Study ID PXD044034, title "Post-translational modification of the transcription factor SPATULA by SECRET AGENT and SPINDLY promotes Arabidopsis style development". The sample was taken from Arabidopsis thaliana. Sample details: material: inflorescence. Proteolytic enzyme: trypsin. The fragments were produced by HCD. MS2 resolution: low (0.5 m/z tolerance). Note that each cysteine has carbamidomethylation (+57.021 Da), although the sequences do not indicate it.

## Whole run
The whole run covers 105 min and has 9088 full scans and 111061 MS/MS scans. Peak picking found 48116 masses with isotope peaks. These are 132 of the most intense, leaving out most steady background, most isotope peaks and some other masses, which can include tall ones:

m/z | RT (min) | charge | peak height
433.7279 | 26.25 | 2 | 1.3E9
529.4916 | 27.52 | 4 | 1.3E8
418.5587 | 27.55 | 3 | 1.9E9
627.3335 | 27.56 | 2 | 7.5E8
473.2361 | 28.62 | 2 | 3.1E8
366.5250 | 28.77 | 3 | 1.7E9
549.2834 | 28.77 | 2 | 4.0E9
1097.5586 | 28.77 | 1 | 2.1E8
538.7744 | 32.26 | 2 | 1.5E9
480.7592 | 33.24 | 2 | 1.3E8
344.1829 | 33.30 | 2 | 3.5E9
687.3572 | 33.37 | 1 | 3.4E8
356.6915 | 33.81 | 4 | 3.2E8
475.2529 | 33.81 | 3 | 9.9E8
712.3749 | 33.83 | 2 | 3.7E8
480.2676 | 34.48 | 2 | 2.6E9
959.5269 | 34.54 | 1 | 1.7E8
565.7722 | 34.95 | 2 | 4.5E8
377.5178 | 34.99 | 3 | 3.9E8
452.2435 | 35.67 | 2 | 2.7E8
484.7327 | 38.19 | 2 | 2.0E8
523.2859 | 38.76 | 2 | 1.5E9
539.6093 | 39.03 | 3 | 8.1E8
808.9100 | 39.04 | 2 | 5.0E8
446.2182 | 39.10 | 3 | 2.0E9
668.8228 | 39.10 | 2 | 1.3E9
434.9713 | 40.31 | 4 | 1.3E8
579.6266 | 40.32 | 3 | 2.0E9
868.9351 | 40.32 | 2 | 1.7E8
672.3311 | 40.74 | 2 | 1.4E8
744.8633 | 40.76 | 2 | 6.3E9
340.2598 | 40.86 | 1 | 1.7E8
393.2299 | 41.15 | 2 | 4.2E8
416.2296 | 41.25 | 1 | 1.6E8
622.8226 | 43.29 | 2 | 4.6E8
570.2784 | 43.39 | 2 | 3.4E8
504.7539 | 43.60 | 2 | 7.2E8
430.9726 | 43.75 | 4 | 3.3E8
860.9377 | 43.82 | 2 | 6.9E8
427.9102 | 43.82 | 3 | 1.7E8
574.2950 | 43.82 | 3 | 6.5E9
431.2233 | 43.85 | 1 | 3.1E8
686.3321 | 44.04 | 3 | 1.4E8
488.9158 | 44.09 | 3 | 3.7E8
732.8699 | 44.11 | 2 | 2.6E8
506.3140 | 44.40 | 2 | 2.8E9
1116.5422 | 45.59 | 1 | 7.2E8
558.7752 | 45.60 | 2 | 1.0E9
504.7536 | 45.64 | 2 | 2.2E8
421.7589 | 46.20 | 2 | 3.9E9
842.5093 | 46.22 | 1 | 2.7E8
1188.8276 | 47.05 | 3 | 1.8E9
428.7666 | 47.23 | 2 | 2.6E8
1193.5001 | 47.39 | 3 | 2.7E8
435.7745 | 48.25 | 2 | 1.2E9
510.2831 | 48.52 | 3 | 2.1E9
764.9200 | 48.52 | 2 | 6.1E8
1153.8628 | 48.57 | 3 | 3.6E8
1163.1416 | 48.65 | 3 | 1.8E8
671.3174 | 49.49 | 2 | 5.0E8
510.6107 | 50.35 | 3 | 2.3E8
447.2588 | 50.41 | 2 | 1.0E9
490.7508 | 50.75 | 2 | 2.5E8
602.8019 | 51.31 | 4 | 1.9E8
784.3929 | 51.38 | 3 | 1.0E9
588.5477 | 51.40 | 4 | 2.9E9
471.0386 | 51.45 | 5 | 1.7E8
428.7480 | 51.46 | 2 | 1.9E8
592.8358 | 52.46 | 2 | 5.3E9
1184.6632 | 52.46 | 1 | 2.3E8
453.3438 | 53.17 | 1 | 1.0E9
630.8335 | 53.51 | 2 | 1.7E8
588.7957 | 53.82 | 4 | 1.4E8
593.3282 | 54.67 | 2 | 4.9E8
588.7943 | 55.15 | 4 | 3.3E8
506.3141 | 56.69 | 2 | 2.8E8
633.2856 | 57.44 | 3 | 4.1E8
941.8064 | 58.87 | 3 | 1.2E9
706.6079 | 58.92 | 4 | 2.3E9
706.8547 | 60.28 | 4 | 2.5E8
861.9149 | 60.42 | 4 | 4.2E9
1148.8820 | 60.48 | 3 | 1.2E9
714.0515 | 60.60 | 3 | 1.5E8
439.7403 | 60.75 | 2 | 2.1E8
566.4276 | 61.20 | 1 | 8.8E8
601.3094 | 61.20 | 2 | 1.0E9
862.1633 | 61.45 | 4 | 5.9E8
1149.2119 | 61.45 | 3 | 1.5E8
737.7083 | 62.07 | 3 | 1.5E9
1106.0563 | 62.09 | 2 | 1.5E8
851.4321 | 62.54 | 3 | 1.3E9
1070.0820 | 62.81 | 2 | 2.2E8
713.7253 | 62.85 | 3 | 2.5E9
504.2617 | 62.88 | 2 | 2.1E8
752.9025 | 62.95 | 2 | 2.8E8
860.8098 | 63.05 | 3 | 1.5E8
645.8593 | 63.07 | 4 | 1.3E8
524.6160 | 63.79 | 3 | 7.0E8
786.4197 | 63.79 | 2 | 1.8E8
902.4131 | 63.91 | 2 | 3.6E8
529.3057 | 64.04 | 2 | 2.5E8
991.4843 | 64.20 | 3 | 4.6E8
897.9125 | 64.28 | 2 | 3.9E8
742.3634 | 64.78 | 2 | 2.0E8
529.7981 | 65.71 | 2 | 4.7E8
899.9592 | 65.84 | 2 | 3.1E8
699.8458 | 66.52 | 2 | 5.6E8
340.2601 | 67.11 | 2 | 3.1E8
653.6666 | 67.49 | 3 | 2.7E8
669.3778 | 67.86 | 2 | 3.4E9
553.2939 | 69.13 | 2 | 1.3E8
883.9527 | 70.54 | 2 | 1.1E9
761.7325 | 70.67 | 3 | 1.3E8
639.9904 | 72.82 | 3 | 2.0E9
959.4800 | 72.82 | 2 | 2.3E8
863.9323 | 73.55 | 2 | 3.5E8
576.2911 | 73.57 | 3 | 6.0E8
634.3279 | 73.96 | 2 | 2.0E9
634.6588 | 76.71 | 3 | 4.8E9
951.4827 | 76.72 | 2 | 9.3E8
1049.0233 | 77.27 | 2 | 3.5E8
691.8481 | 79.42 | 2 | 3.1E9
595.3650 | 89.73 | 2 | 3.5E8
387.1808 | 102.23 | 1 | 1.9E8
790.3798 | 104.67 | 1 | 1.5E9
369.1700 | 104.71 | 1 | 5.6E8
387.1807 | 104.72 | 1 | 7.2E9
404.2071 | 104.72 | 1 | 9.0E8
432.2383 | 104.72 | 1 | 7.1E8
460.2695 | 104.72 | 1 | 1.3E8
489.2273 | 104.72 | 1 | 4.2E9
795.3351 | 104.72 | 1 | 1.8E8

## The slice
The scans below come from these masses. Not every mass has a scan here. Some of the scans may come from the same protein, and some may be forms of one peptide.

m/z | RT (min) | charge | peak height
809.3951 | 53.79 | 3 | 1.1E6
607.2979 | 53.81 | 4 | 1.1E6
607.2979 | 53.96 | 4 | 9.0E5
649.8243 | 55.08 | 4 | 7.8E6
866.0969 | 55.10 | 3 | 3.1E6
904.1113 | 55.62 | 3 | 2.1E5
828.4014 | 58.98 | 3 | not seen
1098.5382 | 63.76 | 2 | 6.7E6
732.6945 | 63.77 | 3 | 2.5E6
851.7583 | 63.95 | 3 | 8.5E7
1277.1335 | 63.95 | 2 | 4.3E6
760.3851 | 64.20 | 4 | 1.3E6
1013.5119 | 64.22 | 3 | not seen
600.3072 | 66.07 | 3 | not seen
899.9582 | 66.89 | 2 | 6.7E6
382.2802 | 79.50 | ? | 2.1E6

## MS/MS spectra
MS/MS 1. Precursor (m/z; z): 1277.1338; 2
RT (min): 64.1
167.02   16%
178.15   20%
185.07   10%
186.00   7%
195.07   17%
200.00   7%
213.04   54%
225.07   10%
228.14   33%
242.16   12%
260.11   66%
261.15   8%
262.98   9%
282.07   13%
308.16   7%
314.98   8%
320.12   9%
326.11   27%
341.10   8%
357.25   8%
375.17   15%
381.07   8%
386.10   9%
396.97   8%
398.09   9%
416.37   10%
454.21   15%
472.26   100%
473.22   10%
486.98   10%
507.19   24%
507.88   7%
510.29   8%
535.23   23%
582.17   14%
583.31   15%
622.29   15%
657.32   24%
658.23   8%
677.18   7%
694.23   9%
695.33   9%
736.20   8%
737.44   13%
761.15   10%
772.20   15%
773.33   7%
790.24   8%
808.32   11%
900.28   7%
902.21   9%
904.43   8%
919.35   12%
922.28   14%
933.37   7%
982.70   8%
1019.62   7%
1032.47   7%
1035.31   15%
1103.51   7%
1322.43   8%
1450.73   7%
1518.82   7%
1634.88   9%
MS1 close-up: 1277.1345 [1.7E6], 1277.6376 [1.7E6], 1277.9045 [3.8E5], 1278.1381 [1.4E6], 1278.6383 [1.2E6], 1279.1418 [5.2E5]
Ranking: {"LNIGHSN[Deamidated]ANITGEQALFDGQPDLK": 0.90, "LNIGHSNAN[Deamidated]ITGEQALFDGQPDLK": 0.05}
Protein: Transcription factor SPATULA (SPT, Q9FUA4)
Interpreted peaks (best match):
260.11 y2
375.17 y3
472.26 y4
657.32 y6
772.20 y7
919.35 y8
1032.47 y9
1103.51 y10
1518.82 y14
228.14 b2
341.10 b3
398.09 b4
535.23 b5
622.29 b6
737.44 b7
808.32 b8
922.28 b9
1322.43 b13
1450.73 b14
1634.88 b16
242.16 y2-H2O
357.25 y3-H2O
454.21 y4-H2O
582.17 y5-H2O
583.31 y5-NH3
381.07 b4-NH3
790.24 b8-H2O
904.43 b9-H2O
200.00 a2
507.19 a5
473.22 y4 13C
658.23 y6 13C
773.33 y7 13C

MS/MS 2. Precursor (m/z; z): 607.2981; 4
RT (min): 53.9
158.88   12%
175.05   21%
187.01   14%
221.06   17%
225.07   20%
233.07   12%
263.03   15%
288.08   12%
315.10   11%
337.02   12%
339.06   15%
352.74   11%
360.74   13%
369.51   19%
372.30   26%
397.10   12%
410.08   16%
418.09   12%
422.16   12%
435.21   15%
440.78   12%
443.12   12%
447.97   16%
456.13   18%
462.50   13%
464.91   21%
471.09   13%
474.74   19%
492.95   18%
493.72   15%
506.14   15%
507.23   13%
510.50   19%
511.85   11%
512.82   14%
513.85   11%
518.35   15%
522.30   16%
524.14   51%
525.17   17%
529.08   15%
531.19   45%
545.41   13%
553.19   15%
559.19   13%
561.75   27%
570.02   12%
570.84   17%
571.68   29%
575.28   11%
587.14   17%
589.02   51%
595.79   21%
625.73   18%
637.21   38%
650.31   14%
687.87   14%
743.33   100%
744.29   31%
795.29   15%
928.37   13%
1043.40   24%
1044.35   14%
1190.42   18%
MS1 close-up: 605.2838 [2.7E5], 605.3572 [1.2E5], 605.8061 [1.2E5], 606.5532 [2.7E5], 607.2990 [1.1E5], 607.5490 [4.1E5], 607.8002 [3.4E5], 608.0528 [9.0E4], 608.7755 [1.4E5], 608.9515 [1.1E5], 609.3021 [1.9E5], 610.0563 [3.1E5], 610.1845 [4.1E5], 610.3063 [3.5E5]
Ranking: {"HSNANITGEQALFDGQPDLKDR": 0.99}
Protein: Transcription factor SPATULA (SPT, Q9FUA4)
Interpreted peaks:
175.05 y1
418.09 y3
531.19 y4
743.33 y6
372.30 y6++
928.37 y8
464.91 y8++
1043.40 y9
522.30 y9++
1190.42 y10
595.79 y10++
687.87 y12++
225.07 b2
339.06 b3
410.08 b4
524.14 b5
637.21 b6
795.29 b8
506.14 b5-H2O
553.19 b11-H2O++
525.17 b5 13C
744.29 y6 13C

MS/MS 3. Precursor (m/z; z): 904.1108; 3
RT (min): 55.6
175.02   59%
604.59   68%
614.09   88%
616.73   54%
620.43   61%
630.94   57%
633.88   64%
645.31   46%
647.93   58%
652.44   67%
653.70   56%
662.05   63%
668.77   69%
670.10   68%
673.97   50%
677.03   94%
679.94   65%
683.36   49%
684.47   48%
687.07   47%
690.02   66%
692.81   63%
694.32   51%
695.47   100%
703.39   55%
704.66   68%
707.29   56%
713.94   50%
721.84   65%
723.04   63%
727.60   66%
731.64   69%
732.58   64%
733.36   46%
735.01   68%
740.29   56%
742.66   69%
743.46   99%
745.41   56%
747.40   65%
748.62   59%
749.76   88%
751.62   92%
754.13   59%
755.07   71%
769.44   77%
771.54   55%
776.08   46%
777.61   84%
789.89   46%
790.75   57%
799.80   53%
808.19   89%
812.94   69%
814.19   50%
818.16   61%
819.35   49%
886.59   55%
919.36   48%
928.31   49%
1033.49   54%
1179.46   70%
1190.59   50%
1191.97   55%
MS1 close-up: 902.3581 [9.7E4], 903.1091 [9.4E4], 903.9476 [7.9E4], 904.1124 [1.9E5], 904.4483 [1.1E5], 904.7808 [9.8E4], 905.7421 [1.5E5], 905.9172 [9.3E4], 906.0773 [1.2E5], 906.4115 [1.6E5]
Against scan 2, this peptide measures about 284.15 Da heavier. Recurring here: scan 2's y1, y6, y8 and y10. Moved by the same mass: that scan's b4 to 694.32 (b7 here).
Ranking: {"NIGHSNANITGEQALFDGQPDLKDR": 0.60}
Protein: Transcription factor SPATULA (SPT, Q9FUA4), if the peptide is right
Interpreted peaks:
175.02 y1
743.46 y6
928.31 y8
1190.59 y10
694.32 b7
668.77 b13++
704.66 b14++

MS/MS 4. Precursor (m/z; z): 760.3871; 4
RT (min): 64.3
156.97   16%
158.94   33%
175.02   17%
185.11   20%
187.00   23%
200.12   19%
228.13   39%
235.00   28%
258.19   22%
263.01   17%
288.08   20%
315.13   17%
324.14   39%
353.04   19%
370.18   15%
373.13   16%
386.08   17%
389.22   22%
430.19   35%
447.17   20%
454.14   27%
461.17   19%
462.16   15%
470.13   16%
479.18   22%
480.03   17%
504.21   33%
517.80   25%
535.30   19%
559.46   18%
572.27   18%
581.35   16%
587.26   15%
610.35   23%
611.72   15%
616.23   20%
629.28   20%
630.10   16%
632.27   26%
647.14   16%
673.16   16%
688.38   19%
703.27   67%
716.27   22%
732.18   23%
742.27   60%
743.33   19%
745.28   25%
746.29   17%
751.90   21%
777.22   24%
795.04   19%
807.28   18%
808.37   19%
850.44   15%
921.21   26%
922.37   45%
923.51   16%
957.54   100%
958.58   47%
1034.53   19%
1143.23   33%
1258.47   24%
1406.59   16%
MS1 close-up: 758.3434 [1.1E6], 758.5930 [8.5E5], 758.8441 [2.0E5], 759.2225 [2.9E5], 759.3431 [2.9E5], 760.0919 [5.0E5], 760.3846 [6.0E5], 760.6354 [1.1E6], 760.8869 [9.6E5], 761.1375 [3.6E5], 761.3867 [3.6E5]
Against scan 1, this peptide measures about 485.27 Da heavier. Shared peaks include scan 1's b2 and b5. Moved by the same mass: scan 1's y2 to 745.28 (y6 here), y4 to 957.54 (y8 here).
Ranking: {"LNIGHSNANITGEQALFDGQ[Deamidated]PDLKDRIT": 0.60, "LNIGHSNANITGEQALFDGQPDLKDRIT picked at isotope +1": 0.25}
Protein: Transcription factor SPATULA (SPT, Q9FUA4)
Interpreted peaks (best match):
389.22 y3
504.21 y4
632.27 y5
745.28 y6
373.13 y6++
957.54 y8
479.18 y8++
572.27 y10++
1258.47 y11
703.27 y12++
1406.59 y26++
228.13 b2
535.30 b5
807.28 b8
921.21 b9
461.17 b9++
1034.53 b10
517.80 b10++
324.14 b3-NH3
716.27 b14-H2O++
751.90 b15-H2O++
808.37 b16-H2O++
200.12 a2
370.18 a4
1143.23 y10 or y21-H2O++
958.58 y8 13C

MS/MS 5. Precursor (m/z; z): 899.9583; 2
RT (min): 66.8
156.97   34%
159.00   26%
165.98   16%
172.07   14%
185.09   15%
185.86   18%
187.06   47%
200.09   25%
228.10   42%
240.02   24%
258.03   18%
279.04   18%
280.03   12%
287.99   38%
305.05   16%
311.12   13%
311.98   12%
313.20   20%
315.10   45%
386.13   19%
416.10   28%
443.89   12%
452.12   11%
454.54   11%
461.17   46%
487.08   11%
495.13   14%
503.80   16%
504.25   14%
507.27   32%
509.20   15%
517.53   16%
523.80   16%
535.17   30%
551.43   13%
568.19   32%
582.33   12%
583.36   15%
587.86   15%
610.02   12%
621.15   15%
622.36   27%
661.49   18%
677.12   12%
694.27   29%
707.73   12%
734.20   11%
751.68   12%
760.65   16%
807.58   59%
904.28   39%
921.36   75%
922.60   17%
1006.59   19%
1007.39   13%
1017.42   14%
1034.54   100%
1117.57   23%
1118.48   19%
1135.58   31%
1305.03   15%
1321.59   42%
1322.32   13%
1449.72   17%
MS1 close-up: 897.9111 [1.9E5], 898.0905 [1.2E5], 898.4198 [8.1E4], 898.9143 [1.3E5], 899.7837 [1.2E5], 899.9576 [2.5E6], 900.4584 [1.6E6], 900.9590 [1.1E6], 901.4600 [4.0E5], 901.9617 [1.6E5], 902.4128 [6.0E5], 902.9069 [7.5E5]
Against scan 1, the neutral mass is about 754.35 Da lighter. Shared peaks include scan 1's b2, b5 and b6.
Ranking: {"LNIGHSNANITGEQALF": 0.99}
Protein: Transcription factor SPATULA (SPT, Q9FUA4)
Interpreted peaks:
165.98 y1
279.04 y2
228.10 b2
535.17 b5
622.36 b6
807.58 b8
921.36 b9
1034.54 b10
1135.58 b11
568.19 b11++
1321.59 b13
661.49 b13++
1449.72 b14
1017.42 b10-NH3
1117.57 b11-H2O
200.09 a2
313.20 a3
507.27 a5
461.17 b9++ or y4-NH3
1118.48 b11-H2O 13C

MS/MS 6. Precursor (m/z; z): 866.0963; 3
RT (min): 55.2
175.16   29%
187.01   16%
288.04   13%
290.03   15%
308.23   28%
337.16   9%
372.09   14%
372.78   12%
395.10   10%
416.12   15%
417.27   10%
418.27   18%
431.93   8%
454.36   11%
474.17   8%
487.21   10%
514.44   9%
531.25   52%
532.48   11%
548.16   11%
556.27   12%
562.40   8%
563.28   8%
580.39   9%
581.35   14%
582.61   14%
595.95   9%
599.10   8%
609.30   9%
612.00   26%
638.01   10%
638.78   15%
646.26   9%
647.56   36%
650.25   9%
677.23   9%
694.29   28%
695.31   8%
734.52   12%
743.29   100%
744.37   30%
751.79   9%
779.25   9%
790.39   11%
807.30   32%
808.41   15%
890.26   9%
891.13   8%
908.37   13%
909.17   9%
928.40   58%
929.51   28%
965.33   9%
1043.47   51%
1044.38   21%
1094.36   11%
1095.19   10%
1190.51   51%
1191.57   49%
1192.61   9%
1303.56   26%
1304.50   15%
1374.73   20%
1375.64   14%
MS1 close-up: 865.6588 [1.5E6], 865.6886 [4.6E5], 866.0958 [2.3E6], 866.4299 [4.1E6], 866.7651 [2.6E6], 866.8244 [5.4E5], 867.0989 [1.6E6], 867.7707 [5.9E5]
Relative to scan 2, the neutral mass is about 170.10 Da heavier. The peaks in common include scan 2's y1, y3, y4, y6, y8, y9, y10 and y10++. Shifted by that mass: scan 2's b2 to 395.10 (b4 here), b5 to 694.29 (b7 here), b6 to 807.30 (b8 here), b8 to 965.33 (b10 here).
Ranking: {"IGHSNANITGEQALFDGQPDLKDR": 0.99}
Protein: Transcription factor SPATULA (SPT, Q9FUA4)
Interpreted peaks:
175.16 y1
290.03 y2
418.27 y3
531.25 y4
646.26 y5
743.29 y6
928.40 y8
1043.47 y9
1190.51 y10
595.95 y10++
1303.56 y11
1374.73 y12
751.79 y13++
308.23 b3
395.10 b4
694.29 b7
807.30 b8
908.37 b9
965.33 b10
1094.36 b11
612.00 b12++
647.56 b13++
677.23 b7-NH3
695.31 b7 13C
744.37 y6 13C
808.41 b8 13C
909.17 b9 13C
929.51 y8 13C
1304.50 y11 13C
1375.64 y12 13C

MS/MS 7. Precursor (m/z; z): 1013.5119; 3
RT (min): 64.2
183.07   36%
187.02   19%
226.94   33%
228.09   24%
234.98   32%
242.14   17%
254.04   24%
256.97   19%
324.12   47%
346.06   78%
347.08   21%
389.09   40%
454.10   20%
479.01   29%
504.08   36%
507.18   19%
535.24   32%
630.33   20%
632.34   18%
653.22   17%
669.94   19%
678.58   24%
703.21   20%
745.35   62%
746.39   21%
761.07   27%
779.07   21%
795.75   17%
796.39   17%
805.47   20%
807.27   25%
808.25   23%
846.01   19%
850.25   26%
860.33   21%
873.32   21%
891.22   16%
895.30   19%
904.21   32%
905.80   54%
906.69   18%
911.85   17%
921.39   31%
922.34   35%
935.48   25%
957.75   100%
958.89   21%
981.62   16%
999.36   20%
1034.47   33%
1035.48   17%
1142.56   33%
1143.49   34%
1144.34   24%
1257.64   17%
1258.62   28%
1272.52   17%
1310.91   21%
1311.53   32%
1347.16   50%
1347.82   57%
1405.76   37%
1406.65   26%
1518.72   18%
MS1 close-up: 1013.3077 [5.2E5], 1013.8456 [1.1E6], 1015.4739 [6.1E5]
Against scan 1, the neutral mass is about 485.26 Da heavier. Shared peaks include that scan's b5. Shifted by that mass: that scan's y2 to 745.35 (y6 here), y3 to 860.33 (y7 here), y4 to 957.75 (y8 here).
Ranking: {"LNIGHSNANITGEQALFDGQ[Deamidated]PDLKDRIT": 0.85}
Protein: Transcription factor SPATULA (SPT, Q9FUA4)
Interpreted peaks:
389.09 y3
504.08 y4
632.34 y5
745.35 y6
860.33 y7
957.75 y8
1143.49 y10
1258.62 y11
1405.76 y12
703.21 y12++
1518.72 y13
795.75 y14++
535.24 b5
807.27 b8
921.39 b9
1034.47 b10
761.07 b15++
891.22 b17++
846.01 b24+++
324.12 b3-NH3
746.39 y6 13C
958.89 y8 13C
1035.48 b10 13C
1144.34 y10 13C
1406.65 y12 13C

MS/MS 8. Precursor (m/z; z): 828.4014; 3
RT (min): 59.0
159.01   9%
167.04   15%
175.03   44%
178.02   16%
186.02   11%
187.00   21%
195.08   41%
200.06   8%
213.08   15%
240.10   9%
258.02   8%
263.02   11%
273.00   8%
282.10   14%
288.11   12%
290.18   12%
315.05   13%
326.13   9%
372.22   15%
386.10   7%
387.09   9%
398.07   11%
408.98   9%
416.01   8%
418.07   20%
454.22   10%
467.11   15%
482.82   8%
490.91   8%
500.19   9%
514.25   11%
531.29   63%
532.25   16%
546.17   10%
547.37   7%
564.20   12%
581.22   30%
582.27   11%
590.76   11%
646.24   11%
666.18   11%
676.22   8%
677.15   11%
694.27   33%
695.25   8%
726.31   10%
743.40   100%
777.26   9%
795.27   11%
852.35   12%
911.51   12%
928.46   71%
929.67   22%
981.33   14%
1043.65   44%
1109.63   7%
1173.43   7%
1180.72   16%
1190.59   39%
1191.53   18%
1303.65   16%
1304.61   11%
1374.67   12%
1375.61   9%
Relative to scan 2, this peptide measures about 57.02 Da heavier. Shared peaks include that scan's y1, y3, y4, y6, y6++, y8, y9 and y10. Shifted by that mass: scan 2's b2 to 282.10 (b3 here), b4 to 467.11 (b5 here), b5 to 581.22 (b6 here), b6 to 694.27 (b7 here), b8 to 852.35 (b9 here).
Ranking: {"GHSNANITGEQALFDGQPDLKDR": 0.99}
Protein: Transcription factor SPATULA (SPT, Q9FUA4)
Interpreted peaks:
175.03 y1
290.18 y2
418.07 y3
531.29 y4
646.24 y5
743.40 y6
372.22 y6++
928.46 y8
1043.65 y9
1190.59 y10
1303.65 y11
1374.67 y12
195.08 b2
282.10 b3
467.11 b5
581.22 b6
694.27 b7
795.27 b8
852.35 b9
981.33 b10
1109.63 b11
590.76 b12++
514.25 y4-NH3
1173.43 y10-NH3
564.20 b6-NH3
676.22 b7-H2O
777.26 b8-H2O
167.04 a2
532.25 y4 13C
582.27 b6 13C
695.25 b7 13C
1191.53 y10 13C
1304.61 y11 13C
1375.61 y12 13C

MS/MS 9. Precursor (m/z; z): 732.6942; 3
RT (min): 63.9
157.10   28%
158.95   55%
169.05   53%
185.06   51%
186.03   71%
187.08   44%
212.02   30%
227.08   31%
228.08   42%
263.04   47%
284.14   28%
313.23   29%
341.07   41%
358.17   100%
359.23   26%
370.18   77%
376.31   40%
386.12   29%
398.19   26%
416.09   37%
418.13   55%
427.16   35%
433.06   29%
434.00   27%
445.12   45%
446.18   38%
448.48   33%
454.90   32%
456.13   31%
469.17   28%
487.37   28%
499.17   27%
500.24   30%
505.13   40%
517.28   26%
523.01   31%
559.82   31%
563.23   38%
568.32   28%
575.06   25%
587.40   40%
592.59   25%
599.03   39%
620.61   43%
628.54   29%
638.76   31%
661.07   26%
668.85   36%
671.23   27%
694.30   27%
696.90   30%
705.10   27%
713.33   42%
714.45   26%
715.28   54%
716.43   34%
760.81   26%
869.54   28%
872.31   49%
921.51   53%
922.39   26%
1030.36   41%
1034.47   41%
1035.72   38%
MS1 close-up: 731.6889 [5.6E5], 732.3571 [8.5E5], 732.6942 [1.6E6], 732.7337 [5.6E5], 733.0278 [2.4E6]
Compared with scan 5, this peptide measures about 397.16 Da heavier. The peaks in common include that scan's b2, b9, b10 and b11++. Shifted by that mass: that scan's y1 to 563.23 (y5 here).
Ranking: {"LNIGHSNANITGEQALFDGQP": 0.99}
Protein: Transcription factor SPATULA (SPT, Q9FUA4)
Interpreted peaks:
416.09 y4
563.23 y5
228.08 b2
341.07 b3
398.19 b4
921.51 b9
1034.47 b10
568.32 b11++
760.81 b15++
284.14 y3-NH3
517.28 b5-H2O
313.23 a3
922.39 b9 13C

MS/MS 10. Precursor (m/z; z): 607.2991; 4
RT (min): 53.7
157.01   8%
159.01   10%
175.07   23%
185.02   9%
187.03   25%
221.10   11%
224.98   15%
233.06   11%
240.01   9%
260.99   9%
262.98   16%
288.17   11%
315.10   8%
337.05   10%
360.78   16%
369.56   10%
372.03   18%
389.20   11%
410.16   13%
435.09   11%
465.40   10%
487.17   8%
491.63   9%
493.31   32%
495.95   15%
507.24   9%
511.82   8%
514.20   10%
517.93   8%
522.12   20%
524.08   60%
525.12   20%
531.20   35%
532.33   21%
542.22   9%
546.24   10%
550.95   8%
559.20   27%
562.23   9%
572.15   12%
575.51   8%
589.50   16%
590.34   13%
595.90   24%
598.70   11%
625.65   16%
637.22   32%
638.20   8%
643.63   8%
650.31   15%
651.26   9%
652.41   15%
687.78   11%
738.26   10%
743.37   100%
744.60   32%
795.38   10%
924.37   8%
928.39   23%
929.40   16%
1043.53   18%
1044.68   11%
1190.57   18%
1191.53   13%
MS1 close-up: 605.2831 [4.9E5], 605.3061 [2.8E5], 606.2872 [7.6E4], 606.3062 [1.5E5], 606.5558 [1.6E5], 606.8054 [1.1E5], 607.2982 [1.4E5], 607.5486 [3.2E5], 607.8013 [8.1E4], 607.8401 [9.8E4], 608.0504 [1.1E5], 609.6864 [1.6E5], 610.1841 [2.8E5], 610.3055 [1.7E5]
Same precursor as scan 2 and at about the same time. The peaks in common include scan 2's y1, y4, y6, y8, y9, y10, y10++ and y12++.
Ranking: {"HSNANITGEQALFDGQPDLKDR": 0.99}
Protein: Transcription factor SPATULA (SPT, Q9FUA4)
Interpreted peaks:
175.07 y1
531.20 y4
743.37 y6
928.39 y8
1043.53 y9
1190.57 y10
595.90 y10++
652.41 y11++
687.78 y12++
224.98 b2
410.16 b4
524.08 b5
637.22 b6
738.26 b7
795.38 b8
924.37 b9
562.23 b11++
157.01 y1-H2O
514.20 y4-NH3
525.12 b5 13C
638.20 b6 13C
929.40 y8 13C
1191.53 y10 13C

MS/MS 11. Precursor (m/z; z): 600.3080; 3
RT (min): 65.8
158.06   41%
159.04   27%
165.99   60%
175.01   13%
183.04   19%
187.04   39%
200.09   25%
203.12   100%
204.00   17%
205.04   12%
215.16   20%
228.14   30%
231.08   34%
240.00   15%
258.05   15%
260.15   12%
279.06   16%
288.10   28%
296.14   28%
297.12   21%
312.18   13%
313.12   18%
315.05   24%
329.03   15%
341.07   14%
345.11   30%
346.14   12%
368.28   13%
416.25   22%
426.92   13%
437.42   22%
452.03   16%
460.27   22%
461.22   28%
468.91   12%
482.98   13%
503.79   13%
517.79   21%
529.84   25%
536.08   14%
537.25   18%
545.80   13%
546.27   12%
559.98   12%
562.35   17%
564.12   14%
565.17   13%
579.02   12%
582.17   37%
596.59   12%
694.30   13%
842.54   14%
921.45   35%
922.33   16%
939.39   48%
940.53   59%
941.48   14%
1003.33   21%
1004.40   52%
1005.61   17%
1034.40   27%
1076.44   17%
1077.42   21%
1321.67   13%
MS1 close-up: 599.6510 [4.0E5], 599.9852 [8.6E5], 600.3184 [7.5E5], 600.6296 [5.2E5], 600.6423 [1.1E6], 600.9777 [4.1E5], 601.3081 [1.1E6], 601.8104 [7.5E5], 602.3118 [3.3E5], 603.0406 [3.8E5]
The same neutral mass as scan 5, in a different charge state. The peaks in common include scan 5's b2, b9, b10, b13, y1 and y2.
Ranking: {"LNIGHSNANITGEQALF": 0.99}
Protein: Transcription factor SPATULA (SPT, Q9FUA4)
Interpreted peaks:
165.99 y1
279.06 y2
228.14 b2
341.07 b3
921.45 b9
1034.40 b10
517.79 b10++
1321.67 b13
460.27 y4-H2O
200.09 a2
313.12 a3
461.22 b9++ or y4-NH3
922.33 b9 13C

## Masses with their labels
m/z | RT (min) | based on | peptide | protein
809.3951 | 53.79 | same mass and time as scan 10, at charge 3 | HSNANITGEQALFDGQPDLKDR | SPT
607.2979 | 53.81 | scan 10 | HSNANITGEQALFDGQPDLKDR | SPT
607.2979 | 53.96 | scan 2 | HSNANITGEQALFDGQPDLKDR | SPT
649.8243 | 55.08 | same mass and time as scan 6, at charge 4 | IGHSNANITGEQALFDGQPDLKDR | SPT
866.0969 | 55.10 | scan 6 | IGHSNANITGEQALFDGQPDLKDR | SPT
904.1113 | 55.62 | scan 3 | NIGHSNANITGEQALFDGQPDLKDR (uncertain) | SPT, if the peptide is right
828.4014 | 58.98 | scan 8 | GHSNANITGEQALFDGQPDLKDR | SPT
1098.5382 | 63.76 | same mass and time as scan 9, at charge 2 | LNIGHSNANITGEQALFDGQP | SPT
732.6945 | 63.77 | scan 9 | LNIGHSNANITGEQALFDGQP | SPT
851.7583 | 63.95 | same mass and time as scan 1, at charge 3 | LNIGHSN[Deamidated]ANITGEQALFDGQPDLK (site uncertain) | SPT
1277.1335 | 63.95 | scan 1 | LNIGHSN[Deamidated]ANITGEQALFDGQPDLK (site uncertain) | SPT
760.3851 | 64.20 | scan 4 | LNIGHSNANITGEQALFDGQ[Deamidated]PDLKDRIT (uncertain) | SPT
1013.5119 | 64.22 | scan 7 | LNIGHSNANITGEQALFDGQ[Deamidated]PDLKDRIT | SPT
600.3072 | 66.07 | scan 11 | LNIGHSNANITGEQALF | SPT
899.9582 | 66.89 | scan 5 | LNIGHSNANITGEQALF | SPT
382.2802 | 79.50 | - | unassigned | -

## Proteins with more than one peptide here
- Scans 1, 2, 4, 5, 6, 7, 8, 9, 10 and 11: 7 peptides of Transcription factor SPATULA (SPT, Q9FUA4). These scans cover residues 346-373 of its 373 residues. Scan 3 may belong here too.